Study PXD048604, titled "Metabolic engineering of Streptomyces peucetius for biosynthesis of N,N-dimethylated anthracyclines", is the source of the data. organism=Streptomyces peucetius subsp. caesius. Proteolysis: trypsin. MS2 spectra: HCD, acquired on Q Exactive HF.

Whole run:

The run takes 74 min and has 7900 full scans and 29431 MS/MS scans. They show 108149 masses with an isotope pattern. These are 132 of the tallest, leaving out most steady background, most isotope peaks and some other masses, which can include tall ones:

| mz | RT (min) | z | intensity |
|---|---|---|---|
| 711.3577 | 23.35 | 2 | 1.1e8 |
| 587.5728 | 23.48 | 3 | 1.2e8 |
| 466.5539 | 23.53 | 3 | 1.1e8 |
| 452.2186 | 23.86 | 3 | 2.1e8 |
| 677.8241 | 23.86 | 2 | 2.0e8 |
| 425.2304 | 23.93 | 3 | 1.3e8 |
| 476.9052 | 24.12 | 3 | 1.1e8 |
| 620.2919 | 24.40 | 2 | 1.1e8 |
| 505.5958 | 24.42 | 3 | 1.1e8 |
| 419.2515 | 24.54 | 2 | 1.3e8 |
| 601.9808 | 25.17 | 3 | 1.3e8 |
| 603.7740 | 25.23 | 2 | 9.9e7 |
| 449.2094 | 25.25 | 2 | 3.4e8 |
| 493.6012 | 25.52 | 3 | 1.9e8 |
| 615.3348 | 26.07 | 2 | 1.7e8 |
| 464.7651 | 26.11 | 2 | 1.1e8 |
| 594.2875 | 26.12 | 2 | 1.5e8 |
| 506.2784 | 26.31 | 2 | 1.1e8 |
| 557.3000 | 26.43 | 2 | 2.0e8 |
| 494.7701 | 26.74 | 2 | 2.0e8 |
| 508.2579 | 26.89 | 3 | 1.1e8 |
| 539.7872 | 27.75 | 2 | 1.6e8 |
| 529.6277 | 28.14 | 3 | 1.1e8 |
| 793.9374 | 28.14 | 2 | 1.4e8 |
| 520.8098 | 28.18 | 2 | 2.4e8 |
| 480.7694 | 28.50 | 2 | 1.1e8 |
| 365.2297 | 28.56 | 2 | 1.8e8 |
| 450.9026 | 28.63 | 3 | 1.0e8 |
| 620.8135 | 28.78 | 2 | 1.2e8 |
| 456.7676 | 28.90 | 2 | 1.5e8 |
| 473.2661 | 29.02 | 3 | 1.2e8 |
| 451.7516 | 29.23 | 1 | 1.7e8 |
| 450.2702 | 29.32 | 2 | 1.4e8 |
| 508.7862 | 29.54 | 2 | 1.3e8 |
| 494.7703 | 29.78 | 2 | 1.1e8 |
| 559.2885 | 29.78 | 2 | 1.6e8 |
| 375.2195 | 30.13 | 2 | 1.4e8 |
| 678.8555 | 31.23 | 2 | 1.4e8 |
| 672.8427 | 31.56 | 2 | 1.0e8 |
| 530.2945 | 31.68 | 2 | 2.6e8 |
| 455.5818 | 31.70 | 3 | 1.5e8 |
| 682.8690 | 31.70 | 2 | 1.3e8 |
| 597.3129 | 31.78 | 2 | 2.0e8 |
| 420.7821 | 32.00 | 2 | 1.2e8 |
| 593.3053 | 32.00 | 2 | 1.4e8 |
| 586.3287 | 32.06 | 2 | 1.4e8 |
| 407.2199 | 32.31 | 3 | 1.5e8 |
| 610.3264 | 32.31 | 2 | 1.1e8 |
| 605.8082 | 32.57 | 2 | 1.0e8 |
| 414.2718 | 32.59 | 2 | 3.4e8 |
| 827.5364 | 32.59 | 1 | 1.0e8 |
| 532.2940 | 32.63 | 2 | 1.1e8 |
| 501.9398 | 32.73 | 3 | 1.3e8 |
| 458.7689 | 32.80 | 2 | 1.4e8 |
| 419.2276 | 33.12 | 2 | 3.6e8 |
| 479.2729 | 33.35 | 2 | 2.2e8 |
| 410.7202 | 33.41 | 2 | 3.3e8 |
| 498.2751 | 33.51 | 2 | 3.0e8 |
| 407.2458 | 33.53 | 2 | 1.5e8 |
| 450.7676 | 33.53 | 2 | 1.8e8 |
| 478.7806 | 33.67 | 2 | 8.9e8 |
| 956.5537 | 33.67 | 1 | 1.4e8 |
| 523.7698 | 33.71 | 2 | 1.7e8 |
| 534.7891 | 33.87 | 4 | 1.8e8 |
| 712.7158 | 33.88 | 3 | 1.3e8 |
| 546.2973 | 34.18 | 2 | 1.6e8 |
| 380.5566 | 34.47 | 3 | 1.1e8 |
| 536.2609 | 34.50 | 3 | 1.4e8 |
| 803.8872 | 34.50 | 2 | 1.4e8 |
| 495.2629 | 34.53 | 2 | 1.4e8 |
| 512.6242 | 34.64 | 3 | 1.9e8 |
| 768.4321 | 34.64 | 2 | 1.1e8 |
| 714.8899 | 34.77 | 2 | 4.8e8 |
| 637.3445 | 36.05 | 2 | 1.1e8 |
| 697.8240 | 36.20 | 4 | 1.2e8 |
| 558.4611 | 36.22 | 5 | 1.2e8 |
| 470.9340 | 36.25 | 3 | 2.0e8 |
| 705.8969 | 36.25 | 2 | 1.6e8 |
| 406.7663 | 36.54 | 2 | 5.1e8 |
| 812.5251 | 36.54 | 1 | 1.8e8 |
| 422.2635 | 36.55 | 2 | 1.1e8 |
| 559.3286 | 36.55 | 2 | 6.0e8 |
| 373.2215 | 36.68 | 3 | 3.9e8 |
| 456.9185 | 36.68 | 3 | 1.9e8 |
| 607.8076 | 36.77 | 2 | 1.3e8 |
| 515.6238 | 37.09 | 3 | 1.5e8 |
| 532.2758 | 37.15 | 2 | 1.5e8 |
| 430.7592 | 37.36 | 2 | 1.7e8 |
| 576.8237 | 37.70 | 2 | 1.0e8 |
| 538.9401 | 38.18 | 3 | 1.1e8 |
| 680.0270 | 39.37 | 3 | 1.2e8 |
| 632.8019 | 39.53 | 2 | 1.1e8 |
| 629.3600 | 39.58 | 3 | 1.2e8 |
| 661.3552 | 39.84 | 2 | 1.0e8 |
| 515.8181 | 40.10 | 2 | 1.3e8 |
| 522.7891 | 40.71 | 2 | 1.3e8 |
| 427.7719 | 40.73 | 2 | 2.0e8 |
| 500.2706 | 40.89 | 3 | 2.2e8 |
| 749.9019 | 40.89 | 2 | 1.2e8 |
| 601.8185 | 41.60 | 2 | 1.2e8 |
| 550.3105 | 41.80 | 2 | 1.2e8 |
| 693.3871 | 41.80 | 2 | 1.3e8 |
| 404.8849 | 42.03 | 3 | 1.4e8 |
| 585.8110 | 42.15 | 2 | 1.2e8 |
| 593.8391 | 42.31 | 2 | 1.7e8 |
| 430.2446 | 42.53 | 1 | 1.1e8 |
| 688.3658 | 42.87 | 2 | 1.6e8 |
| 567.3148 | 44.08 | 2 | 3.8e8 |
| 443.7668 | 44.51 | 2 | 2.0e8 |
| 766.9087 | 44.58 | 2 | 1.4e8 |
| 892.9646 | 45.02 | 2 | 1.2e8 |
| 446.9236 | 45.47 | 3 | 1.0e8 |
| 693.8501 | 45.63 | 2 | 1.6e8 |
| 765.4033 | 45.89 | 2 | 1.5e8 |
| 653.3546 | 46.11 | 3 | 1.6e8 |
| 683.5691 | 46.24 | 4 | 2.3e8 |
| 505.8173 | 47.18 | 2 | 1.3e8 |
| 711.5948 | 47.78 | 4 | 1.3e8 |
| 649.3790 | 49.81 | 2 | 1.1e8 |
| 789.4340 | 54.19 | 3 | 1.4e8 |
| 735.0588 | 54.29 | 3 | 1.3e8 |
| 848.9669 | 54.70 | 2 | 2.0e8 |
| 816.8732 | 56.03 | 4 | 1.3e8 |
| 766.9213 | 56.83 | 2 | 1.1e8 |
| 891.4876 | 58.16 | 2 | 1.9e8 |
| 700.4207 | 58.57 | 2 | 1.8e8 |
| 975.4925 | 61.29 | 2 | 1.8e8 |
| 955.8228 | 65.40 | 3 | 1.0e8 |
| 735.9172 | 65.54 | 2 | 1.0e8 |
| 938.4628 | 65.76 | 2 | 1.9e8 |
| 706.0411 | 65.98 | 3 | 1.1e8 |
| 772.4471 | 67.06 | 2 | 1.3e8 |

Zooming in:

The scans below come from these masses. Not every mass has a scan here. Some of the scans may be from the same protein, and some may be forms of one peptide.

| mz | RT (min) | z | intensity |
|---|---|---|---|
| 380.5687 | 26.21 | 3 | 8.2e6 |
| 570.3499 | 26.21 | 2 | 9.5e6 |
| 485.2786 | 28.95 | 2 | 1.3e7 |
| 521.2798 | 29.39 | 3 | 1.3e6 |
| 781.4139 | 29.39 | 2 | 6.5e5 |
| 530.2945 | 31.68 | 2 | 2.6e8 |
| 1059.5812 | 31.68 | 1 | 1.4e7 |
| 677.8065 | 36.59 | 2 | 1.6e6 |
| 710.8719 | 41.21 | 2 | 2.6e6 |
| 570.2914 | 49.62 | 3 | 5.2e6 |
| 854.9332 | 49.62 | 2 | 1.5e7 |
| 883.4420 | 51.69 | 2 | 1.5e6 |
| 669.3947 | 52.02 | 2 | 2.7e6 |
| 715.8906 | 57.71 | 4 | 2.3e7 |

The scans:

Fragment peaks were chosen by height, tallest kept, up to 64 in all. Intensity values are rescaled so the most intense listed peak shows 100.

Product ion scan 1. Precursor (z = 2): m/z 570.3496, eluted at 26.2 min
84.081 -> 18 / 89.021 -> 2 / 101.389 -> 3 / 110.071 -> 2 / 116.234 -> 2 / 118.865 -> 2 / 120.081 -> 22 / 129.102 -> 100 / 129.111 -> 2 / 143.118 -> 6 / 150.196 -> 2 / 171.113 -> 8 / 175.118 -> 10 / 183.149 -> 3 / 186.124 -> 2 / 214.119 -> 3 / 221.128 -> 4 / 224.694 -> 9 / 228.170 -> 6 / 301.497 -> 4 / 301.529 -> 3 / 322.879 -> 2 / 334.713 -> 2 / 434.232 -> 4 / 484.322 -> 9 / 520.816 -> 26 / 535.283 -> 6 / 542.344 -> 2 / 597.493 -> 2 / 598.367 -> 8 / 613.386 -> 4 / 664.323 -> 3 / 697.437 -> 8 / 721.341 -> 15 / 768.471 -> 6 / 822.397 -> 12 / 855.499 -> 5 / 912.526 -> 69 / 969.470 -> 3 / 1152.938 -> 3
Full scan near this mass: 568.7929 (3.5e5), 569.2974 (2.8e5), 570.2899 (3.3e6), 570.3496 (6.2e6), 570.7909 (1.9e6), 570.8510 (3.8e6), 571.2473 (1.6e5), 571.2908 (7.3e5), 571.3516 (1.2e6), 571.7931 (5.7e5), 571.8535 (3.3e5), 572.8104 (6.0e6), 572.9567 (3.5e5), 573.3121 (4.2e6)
Sequence: VKGSAVNPVLR
Probability: 0.99
Interpreted peaks: 912.526 -> y9+; 520.816 -> y10++; 84.081 -> immonium K-NH3; 175.118 -> y1+; 484.322 -> y4+; 598.367 -> y5+; 697.437 -> y6+; 768.471 -> y7+; 228.170 -> b2+; 855.499 -> y8+
Another precursor seems to contribute: VAFTGETTTGR (2+, m/z 570.29): 171.113 -> b2+; 434.232 -> y4+; 535.283 -> y5+; 664.323 -> y6+; 721.341 -> y7+; 822.397 -> y8+

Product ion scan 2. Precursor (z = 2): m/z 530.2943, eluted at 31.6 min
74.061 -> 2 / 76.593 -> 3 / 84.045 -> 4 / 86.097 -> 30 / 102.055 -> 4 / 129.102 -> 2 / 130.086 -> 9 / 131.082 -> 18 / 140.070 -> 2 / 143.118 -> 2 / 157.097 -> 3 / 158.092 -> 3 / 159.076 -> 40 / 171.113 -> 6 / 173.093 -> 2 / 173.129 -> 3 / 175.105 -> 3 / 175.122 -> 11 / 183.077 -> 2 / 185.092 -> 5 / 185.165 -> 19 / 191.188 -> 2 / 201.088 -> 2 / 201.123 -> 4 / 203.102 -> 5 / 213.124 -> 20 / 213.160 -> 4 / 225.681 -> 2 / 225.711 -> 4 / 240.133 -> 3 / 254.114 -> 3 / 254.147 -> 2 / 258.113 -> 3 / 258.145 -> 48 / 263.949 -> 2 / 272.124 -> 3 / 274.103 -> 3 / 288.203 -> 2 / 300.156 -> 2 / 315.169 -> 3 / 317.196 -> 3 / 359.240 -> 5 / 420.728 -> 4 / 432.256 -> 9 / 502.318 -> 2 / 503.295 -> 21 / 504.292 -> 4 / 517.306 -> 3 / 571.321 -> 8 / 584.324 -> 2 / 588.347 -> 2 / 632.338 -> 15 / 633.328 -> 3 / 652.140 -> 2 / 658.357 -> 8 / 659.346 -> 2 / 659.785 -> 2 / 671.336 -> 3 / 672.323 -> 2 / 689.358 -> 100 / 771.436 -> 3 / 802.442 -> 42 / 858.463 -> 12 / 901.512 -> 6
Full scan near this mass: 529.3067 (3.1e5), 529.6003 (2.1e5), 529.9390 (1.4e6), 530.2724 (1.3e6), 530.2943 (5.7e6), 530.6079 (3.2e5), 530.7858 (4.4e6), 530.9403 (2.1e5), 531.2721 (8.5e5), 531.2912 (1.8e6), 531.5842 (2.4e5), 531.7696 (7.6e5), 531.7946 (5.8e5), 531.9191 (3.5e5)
Sequence: SAVIGEAGSLR
Probability: 0.99
Interpreted peaks: 689.358 -> y7+; 258.145 -> b3+; 802.442 -> y8+; 159.076 -> b2+; 86.097 -> immonium L/I; 503.295 -> y5+; 185.165 -> internal-VI-CO; 131.082 -> a2+; 632.338 -> y6+; 175.122 -> y1+; 432.256 -> y4+; 171.113 -> internal-AV; 901.512 -> y9+; 213.160 -> internal-VI; 201.123 -> internal-SL; 102.055 -> immonium E; 84.045 -> immonium E-H2O; 158.092 -> y1-NH3+; 173.129 -> internal-SL-CO; 240.133 -> b3-H2O+; 288.203 -> y2+; 143.118 -> internal-AV-CO
Another precursor seems to contribute: EAVATGDVEQATVAAR (3+, m/z 529.94): 201.088 -> b2+; 300.156 -> b3+; 317.196 -> y3+; 517.306 -> y5+; 588.347 -> y6+

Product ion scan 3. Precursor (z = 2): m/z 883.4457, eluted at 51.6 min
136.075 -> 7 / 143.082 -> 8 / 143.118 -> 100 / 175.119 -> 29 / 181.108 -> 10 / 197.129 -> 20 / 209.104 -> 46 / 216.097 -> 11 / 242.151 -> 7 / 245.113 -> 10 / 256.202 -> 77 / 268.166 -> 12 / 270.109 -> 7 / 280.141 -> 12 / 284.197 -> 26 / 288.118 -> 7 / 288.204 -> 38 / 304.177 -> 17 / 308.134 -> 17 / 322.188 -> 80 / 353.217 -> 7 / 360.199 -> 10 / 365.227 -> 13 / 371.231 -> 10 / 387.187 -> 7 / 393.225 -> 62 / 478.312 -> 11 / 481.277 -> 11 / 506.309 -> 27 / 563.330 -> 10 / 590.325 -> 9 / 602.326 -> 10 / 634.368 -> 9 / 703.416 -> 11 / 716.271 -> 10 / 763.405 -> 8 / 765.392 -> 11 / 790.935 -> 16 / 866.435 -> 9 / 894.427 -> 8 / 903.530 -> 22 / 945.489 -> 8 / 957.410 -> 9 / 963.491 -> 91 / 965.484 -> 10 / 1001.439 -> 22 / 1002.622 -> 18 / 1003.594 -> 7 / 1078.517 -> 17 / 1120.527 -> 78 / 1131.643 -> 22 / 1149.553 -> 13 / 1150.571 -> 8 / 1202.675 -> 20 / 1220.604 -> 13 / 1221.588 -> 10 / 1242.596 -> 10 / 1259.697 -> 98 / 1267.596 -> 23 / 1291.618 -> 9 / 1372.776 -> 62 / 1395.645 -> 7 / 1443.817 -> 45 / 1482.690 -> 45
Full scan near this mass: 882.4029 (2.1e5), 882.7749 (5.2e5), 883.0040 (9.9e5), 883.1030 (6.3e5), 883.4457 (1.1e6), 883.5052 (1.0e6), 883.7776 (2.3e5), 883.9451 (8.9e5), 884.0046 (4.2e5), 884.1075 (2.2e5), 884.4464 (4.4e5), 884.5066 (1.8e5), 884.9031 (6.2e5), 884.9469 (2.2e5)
Sequence: (+57.02)-IISQFPEYLEEGQR
Probability: 0.60
Close rivals: something else (0.40)
Interpreted peaks: 143.118 -> a1+; 1120.527 -> y9+; 256.202 -> a2+; 1482.690 -> y12+; 175.119 -> y1+; 284.197 -> b2+; 1267.596 -> y10+; 481.277 -> b4-H2O+; 371.231 -> b3+; 360.199 -> y3+; 894.427 -> y7+; 136.075 -> immonium Y; 353.217 -> b3-H2O+; 1395.645 -> y11+

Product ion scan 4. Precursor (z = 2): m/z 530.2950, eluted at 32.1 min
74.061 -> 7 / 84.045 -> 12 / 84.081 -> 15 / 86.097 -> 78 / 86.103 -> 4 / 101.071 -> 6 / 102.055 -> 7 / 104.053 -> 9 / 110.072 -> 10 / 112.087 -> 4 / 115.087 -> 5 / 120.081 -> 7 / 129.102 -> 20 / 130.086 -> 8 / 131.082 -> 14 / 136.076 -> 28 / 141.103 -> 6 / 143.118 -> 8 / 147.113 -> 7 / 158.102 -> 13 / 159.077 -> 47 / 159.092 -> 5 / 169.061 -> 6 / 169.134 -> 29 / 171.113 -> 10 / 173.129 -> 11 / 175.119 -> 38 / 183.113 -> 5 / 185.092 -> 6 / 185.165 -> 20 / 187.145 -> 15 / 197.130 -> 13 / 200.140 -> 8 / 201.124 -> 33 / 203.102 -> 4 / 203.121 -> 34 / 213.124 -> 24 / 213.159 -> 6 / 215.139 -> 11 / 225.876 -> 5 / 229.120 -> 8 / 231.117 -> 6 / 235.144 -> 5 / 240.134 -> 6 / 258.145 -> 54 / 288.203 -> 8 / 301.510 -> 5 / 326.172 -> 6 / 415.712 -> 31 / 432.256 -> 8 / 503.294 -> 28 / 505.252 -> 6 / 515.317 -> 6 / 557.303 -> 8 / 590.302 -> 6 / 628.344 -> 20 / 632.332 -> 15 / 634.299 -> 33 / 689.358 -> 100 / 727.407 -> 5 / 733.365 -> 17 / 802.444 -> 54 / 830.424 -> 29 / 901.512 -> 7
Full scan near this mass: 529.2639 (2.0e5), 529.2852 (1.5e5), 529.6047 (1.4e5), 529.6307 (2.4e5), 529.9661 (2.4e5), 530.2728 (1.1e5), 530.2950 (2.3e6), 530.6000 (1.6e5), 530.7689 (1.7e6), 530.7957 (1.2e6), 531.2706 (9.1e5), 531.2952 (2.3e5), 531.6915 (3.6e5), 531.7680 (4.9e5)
The same precursor as scan 2. Shared peaks include that scan's y1+, y2+, y4+, y5+, y6+, y7+, y8+ and y9+.
Sequence: SAVIGEAGSLR
Probability: 0.99
Interpreted peaks: 689.358 -> y7+; 86.097 -> immonium L/I; 802.444 -> y8+; 258.145 -> b3+; 159.077 -> b2+; 175.119 -> y1+; 201.124 -> internal-SL; 503.294 -> y5+; 185.165 -> internal-VI-CO; 632.332 -> y6+; 131.082 -> a2+; 84.045 -> immonium E-H2O; 173.129 -> internal-SL-CO; 171.113 -> internal-AV; 143.118 -> internal-AV-CO; 288.203 -> y2+; 432.256 -> y4+; 901.512 -> y9+; 102.055 -> immonium E; 240.134 -> b3-H2O+; 213.159 -> internal-VI; 183.113 -> internal-SL-H2O; 112.087 -> immonium R-NH3

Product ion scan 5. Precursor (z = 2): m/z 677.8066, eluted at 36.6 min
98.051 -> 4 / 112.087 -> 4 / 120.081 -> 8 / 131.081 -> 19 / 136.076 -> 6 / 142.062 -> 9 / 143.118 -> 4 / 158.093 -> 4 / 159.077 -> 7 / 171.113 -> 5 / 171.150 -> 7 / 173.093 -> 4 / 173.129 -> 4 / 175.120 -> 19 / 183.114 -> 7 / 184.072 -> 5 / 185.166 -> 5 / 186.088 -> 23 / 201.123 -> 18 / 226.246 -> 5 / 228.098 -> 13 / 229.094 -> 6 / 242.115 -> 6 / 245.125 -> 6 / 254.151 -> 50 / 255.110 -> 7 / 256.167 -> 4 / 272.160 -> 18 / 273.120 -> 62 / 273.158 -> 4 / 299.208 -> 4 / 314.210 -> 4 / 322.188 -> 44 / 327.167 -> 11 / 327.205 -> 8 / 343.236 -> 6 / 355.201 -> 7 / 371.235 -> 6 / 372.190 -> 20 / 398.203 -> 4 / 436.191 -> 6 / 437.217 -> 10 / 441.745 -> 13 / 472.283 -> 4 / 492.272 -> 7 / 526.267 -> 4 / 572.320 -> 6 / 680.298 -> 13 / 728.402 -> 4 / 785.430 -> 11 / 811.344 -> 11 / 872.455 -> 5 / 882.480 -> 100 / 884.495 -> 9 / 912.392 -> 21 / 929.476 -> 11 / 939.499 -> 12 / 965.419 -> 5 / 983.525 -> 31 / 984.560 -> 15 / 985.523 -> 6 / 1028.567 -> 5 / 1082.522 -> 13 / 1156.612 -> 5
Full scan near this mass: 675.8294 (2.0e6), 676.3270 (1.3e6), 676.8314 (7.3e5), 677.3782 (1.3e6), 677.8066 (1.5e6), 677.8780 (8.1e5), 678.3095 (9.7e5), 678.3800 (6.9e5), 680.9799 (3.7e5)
Sequence: (+57.02)-TNVATMGADDFR
Probability: 0.90
Interpreted peaks: 273.120 -> b2+; 254.151 -> internal-VAT-H2O; 322.188 -> y2+; 912.392 -> y8+; 372.190 -> b3+; 131.081 -> a1+; 175.120 -> y1+; 272.160 -> internal-VAT; 680.298 -> y6+; 811.344 -> y7+; 437.217 -> y3+; 120.081 -> immonium F; 159.077 -> b1+; 255.110 -> b2-H2O+; 245.125 -> a2+; 965.419 -> y9-H2O+; 112.087 -> immonium R-NH3; 526.267 -> b5-H2O+; 158.093 -> y1-NH3+

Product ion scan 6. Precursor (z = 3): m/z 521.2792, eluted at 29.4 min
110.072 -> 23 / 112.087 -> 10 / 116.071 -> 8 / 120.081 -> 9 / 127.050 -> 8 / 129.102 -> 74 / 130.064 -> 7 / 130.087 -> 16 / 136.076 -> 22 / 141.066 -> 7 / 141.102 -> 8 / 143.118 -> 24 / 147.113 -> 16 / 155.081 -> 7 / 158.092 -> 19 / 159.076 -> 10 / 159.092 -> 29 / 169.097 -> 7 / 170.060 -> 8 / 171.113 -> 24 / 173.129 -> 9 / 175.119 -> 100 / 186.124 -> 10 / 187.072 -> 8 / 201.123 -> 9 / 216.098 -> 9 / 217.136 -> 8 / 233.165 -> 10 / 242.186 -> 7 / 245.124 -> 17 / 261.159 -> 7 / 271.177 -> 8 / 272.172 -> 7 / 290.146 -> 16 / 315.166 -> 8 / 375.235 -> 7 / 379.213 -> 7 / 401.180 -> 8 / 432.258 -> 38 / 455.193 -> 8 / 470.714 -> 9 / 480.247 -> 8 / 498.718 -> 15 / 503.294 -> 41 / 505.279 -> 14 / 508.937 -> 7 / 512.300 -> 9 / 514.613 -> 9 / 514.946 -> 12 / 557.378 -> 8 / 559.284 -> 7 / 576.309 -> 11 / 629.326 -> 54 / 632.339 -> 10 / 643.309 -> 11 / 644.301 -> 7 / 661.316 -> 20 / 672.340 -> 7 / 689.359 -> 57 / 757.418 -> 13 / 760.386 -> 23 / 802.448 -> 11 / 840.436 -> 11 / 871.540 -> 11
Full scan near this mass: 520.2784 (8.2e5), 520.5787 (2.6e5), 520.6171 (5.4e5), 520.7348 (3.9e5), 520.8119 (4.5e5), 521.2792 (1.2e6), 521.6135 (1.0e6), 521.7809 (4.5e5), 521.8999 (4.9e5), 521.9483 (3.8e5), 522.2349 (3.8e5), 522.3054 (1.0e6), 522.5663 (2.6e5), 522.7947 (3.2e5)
Relative to scan 4, this peptide measures about 502.24 Da heavier. The peaks in common include that scan's y1+, y4+, y5+, y6+, y7+ and y8+. Moved by the same mass: scan 4's b2+ to 661.316 (b6+ here), b3+ to 760.386 (b7+ here).
Sequence: (+57.02)-STEKSAVIGEAGSLR
Probability: 0.60
Close rivals: STEK(+57.02)SAVIGEAGSLR (0.10); something else (0.30)
The fragments leave the site open.
Interpreted peaks (best match): 175.119 -> y1+; 689.359 -> y7+; 503.294 -> y5+; 432.258 -> y4+; 760.386 -> b7+; 661.316 -> b6+; 158.092 -> y1-NH3+; 802.448 -> y8+; 643.309 -> b6-H2O+; 112.087 -> immonium R-NH3; 632.339 -> y6+; 216.098 -> internal-AGS; 271.177 -> y2-NH3+; 375.235 -> y3+

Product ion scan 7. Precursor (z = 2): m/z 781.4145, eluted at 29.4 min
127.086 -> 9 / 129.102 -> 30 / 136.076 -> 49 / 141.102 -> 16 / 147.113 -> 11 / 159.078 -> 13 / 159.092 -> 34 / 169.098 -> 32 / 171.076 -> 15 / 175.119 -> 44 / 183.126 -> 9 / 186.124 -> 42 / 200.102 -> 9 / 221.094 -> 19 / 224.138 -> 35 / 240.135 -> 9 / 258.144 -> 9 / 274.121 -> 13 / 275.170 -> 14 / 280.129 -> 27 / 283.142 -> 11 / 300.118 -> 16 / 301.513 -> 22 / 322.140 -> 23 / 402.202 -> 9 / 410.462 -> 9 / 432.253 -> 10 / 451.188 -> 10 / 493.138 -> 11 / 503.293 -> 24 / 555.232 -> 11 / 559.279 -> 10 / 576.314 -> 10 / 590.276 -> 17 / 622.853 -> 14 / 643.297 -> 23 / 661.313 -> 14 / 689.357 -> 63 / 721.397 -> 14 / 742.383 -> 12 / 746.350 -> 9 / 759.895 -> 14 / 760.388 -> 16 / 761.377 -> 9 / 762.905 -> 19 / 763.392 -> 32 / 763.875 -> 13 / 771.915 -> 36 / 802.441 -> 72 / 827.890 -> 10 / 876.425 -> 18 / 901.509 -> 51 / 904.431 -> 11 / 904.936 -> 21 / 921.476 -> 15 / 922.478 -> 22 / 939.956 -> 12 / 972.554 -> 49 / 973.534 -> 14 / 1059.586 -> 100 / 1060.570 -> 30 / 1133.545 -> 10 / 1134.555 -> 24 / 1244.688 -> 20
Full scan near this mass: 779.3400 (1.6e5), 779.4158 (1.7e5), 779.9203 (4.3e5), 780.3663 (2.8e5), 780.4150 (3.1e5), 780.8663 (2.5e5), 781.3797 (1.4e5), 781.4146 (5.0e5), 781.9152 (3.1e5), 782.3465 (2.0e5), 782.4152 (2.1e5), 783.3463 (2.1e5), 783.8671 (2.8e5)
Compared with scan 4, this peptide measures about 502.24 Da heavier. Recurring here: that scan's y1+, y4+, y5+, y7+, y8+ and y9+. Shifted by that mass: scan 4's b2+ to 661.313 (b6+ here), b3+ to 760.388 (b7+ here).
Sequence: STEK(+57.02)SAVIGEAGSLR
Probability: 0.75
Close rivals: something else (0.25)
Interpreted peaks: 1059.586 -> y11+; 802.441 -> y8+; 689.357 -> y7+; 901.509 -> y9+; 972.554 -> y10+; 175.119 -> y1+; 503.293 -> y5+; 643.297 -> b6-H2O+; 1244.688 -> y12+; 590.276 -> b5+; 760.388 -> b7+; 300.118 -> b3-H2O+; 171.076 -> b2-H2O+; 661.313 -> b6+; 622.853 -> y12++; 159.078 -> internal-SA; 742.383 -> b7-H2O+; 432.253 -> y4+; 258.144 -> internal-SAV; 240.135 -> internal-SAV-H2O

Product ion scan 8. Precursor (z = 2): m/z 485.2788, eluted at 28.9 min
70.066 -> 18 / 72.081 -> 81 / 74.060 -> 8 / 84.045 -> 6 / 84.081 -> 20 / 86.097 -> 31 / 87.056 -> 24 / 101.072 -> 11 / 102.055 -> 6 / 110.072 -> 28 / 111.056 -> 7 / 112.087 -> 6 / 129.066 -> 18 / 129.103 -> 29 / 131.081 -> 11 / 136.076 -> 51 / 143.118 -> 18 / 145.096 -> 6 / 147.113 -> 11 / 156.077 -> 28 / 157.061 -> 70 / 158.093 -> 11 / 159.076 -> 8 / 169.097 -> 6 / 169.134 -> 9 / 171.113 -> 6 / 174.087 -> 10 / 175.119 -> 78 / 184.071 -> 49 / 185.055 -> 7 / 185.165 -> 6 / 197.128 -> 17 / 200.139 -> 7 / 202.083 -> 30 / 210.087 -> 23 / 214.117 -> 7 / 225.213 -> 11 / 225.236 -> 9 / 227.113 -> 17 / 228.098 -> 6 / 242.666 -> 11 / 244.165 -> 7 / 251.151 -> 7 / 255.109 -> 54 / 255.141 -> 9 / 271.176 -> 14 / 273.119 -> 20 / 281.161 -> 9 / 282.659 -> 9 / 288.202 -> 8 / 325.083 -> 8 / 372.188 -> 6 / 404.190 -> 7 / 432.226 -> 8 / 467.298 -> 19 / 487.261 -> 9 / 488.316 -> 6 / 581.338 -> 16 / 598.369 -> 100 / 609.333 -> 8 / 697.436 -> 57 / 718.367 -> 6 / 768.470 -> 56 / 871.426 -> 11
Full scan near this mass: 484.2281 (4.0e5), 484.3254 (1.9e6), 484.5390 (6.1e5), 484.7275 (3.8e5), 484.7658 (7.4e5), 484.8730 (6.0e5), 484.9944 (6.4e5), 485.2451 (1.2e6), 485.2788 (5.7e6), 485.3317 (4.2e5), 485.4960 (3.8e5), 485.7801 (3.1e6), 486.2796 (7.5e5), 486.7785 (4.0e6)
Relative to scan 1, the neutral mass is about 170.14 Da lighter. Recurring here: that scan's y1+, y5+, y6+ and y7+.
Sequence: (+57.02)-GSAVNPVLR
Probability: 0.75
Close rivals: something else (0.25)
Interpreted peaks: 598.369 -> y5+; 72.081 -> immonium V; 175.119 -> y1+; 697.436 -> y6+; 768.470 -> y7+; 255.109 -> b3-H2O+; 184.071 -> b2-H2O+; 86.097 -> immonium L/I; 202.083 -> b2+; 87.056 -> a1+; 273.119 -> b3+; 467.298 -> y4-NH3+; 70.066 -> immonium P; 143.118 -> internal-AV-CO; 197.128 -> internal-PV; 581.338 -> y5-NH3+; 271.176 -> y2-NH3+; 131.081 -> internal-SA-CO; 242.666 -> y4++; 158.093 -> y1-NH3+; 174.087 -> a2+; 169.134 -> internal-PV-CO; 288.202 -> y2+; 159.076 -> internal-SA; 214.117 -> internal-VN; 112.087 -> immonium R-NH3; 372.188 -> b4+; 171.113 -> internal-AV

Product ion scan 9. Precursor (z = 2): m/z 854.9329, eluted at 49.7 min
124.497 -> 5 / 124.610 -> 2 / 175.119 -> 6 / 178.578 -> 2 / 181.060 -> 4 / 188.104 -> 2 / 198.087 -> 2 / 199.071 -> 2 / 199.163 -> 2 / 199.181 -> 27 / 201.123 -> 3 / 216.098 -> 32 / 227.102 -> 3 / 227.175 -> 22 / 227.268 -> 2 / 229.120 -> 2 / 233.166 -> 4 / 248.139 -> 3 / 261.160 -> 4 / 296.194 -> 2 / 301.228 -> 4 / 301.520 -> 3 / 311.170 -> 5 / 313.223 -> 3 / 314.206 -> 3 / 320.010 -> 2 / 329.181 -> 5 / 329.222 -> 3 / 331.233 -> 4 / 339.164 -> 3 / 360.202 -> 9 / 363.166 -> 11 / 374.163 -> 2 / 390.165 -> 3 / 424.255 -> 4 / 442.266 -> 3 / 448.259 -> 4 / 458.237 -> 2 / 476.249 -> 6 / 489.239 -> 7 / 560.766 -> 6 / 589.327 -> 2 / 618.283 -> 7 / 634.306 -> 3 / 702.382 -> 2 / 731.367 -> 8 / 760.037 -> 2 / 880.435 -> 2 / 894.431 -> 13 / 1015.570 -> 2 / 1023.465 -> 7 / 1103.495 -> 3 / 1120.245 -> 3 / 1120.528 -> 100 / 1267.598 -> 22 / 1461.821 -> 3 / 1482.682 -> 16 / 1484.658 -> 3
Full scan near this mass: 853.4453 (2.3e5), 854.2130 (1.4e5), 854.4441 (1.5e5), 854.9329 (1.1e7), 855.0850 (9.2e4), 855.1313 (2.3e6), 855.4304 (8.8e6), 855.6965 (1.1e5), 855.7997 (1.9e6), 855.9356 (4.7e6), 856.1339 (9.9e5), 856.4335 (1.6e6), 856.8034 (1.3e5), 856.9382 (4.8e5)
Sequence: IISQFPEYLEEGQR
Probability: 0.99
Interpreted peaks: 1120.528 -> y9+; 216.098 -> internal-SQ; 199.181 -> a2+; 1267.598 -> y10+; 227.175 -> b2+; 1482.682 -> y12+; 894.431 -> y7+; 363.166 -> internal-SQF; 360.202 -> y3+; 731.367 -> y6+; 1023.465 -> y8+; 489.239 -> y4+; 618.283 -> y5+; 476.249 -> internal-ISQF; 560.766 -> y9++; 175.119 -> y1+; 329.181 -> internal-ISQ; 311.170 -> internal-ISQ-H2O; 424.255 -> b4-H2O+; 634.306 -> y10++; 227.102 -> internal-PE; 314.206 -> b3+; 201.123 -> internal-IS; 390.165 -> internal-PEY; 1103.495 -> y9-NH3+; 442.266 -> b4+; 589.327 -> b5+; 198.087 -> internal-SQ-H2O; 296.194 -> b3-H2O+; 188.104 -> internal-SQ-CO

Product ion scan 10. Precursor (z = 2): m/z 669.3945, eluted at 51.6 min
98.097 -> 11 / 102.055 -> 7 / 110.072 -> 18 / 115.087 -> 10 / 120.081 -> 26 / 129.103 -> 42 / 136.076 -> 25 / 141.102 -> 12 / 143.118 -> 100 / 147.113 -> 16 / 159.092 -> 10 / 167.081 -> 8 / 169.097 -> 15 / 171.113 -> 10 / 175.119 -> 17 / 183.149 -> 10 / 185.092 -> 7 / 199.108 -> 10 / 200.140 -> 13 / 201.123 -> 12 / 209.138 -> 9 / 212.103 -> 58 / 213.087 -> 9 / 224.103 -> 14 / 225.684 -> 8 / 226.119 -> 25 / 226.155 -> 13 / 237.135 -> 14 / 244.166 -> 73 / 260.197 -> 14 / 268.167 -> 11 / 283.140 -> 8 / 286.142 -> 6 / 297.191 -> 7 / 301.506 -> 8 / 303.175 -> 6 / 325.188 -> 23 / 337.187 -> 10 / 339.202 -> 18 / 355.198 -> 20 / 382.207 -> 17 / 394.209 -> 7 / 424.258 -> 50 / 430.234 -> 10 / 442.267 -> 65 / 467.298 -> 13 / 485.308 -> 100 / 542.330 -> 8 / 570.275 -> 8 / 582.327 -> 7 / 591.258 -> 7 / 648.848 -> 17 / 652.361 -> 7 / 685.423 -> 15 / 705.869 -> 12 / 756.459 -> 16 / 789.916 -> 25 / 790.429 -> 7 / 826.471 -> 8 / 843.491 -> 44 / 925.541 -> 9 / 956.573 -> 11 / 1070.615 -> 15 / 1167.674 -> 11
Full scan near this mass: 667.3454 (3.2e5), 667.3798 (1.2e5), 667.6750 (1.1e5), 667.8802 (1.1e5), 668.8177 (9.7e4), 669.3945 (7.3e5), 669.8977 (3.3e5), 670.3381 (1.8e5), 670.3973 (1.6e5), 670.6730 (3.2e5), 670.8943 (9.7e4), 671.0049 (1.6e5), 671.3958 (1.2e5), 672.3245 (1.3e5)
Sequence: (+57.02)-LPNISASIPQLK
Probability: 0.90
Interpreted peaks: 143.118 -> a1+; 485.308 -> y4+; 843.491 -> y8+; 129.103 -> y1-H2O+; 325.188 -> internal-PNI; 339.202 -> internal-IPQ; 382.207 -> b3+; 756.459 -> y7+; 147.113 -> y1+; 685.423 -> y6+; 1070.615 -> y10+; 260.197 -> y2+; 467.298 -> y4-H2O+; 1167.674 -> y11+; 956.573 -> y9+; 268.167 -> b2+; 171.113 -> b1+; 826.471 -> y8-NH3+; 582.327 -> b5+

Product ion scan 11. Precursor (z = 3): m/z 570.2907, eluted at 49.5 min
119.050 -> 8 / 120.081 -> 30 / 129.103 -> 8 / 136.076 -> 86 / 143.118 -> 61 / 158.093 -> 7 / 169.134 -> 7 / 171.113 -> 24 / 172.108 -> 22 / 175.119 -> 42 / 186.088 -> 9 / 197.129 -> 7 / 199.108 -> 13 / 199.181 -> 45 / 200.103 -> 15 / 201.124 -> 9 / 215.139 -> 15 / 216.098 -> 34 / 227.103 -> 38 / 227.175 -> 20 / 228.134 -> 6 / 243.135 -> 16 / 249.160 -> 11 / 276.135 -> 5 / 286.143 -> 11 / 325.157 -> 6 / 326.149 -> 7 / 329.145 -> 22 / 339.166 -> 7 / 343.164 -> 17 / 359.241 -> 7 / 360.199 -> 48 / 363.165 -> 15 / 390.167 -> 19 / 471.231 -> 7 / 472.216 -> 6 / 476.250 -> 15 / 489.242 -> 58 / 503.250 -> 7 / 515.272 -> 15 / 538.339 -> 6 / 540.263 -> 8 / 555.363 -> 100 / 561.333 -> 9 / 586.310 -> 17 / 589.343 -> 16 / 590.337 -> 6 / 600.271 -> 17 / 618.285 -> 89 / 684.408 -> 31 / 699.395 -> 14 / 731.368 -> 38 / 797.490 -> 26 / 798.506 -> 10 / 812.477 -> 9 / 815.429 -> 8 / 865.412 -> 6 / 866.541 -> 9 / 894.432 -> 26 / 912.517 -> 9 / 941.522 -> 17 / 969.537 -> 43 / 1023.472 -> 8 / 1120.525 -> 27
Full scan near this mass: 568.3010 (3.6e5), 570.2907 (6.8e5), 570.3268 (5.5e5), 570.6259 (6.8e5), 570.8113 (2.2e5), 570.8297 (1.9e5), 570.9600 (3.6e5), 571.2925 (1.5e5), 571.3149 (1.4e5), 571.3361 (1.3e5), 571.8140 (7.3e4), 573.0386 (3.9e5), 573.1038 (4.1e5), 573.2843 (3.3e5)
Same neutral mass as scan 9, at another charge and at about the same time. Shared peaks include that scan's y1+, y3+, y4+, y5+, y6+, y7+, y8+ and y9+.
Sequence: IISQFPEYLEEGQR
Probability: 0.99
Interpreted peaks: 618.285 -> y5+; 136.076 -> immonium Y; 489.242 -> y4+; 360.199 -> y3+; 199.181 -> a2+; 175.119 -> y1+; 731.368 -> y6+; 227.103 -> internal-PE; 216.098 -> internal-SQ; 120.081 -> immonium F; 1120.525 -> y9+; 894.432 -> y7+; 227.175 -> b2+; 390.167 -> internal-PEY; 600.271 -> y5-H2O+; 243.135 -> internal-LE; 363.165 -> internal-SQF; 215.139 -> internal-LE-CO; 476.250 -> internal-ISQF; 199.108 -> internal-PE-CO; 201.124 -> internal-IS; 186.088 -> internal-GQ; 815.429 -> b7+; 1023.472 -> y8+; 471.231 -> y4-H2O+; 503.250 -> internal-PEYL; 158.093 -> y1-NH3+; 472.216 -> y4-NH3+; 276.135 -> internal-QF

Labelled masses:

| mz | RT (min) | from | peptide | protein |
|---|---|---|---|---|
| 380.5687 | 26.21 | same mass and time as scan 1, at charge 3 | VKGSAVNPVLR | Isocitrate dehydrogenase [NADP] (A0ABY6I0M4) |
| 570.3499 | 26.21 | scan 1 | VKGSAVNPVLR | Isocitrate dehydrogenase [NADP] (A0ABY6I0M4) |
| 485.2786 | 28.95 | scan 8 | (+57.02)-GSAVNPVLR (uncertain) | Isocitrate dehydrogenase [NADP] (A0ABY6I0M4), if the peptide is right |
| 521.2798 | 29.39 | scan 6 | (+57.02)-STEKSAVIGEAGSLR (uncertain) | Isocitrate dehydrogenase [NADP] (A0ABY6I0M4), if the peptide is right |
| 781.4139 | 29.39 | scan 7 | STEK(+57.02)SAVIGEAGSLR (uncertain) | Isocitrate dehydrogenase [NADP] (A0ABY6I0M4), if the peptide is right |
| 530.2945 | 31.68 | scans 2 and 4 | SAVIGEAGSLR | Isocitrate dehydrogenase [NADP] (A0ABY6I0M4) |
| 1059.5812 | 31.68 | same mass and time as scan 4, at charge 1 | SAVIGEAGSLR | Isocitrate dehydrogenase [NADP] (A0ABY6I0M4) |
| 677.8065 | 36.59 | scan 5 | (+57.02)-TNVATMGADDFR | Isocitrate dehydrogenase [NADP] (A0ABY6I0M4) |
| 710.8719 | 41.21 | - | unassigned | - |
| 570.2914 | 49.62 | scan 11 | IISQFPEYLEEGQR | Isocitrate dehydrogenase [NADP] (A0ABY6I0M4) |
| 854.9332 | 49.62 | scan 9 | IISQFPEYLEEGQR | Isocitrate dehydrogenase [NADP] (A0ABY6I0M4) |
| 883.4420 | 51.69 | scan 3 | (+57.02)-IISQFPEYLEEGQR (uncertain) | Isocitrate dehydrogenase [NADP] (A0ABY6I0M4), if the peptide is right |
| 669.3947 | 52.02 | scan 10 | (+57.02)-LPNISASIPQLK | Isocitrate dehydrogenase [NADP] (A0ABY6I0M4) |
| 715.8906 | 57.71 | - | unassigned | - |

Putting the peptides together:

- Scans 1, 2, 4, 5, 9, 10 and 11: 5 peptides of Isocitrate dehydrogenase [NADP] (OGH68_02870, A0ABY6I0M4). These scans cover residues 48-61, 83-94, 129-139, 171-182 and 187-197 of its 739 residues. Scans 3, 6, 7 and 8 may belong here too.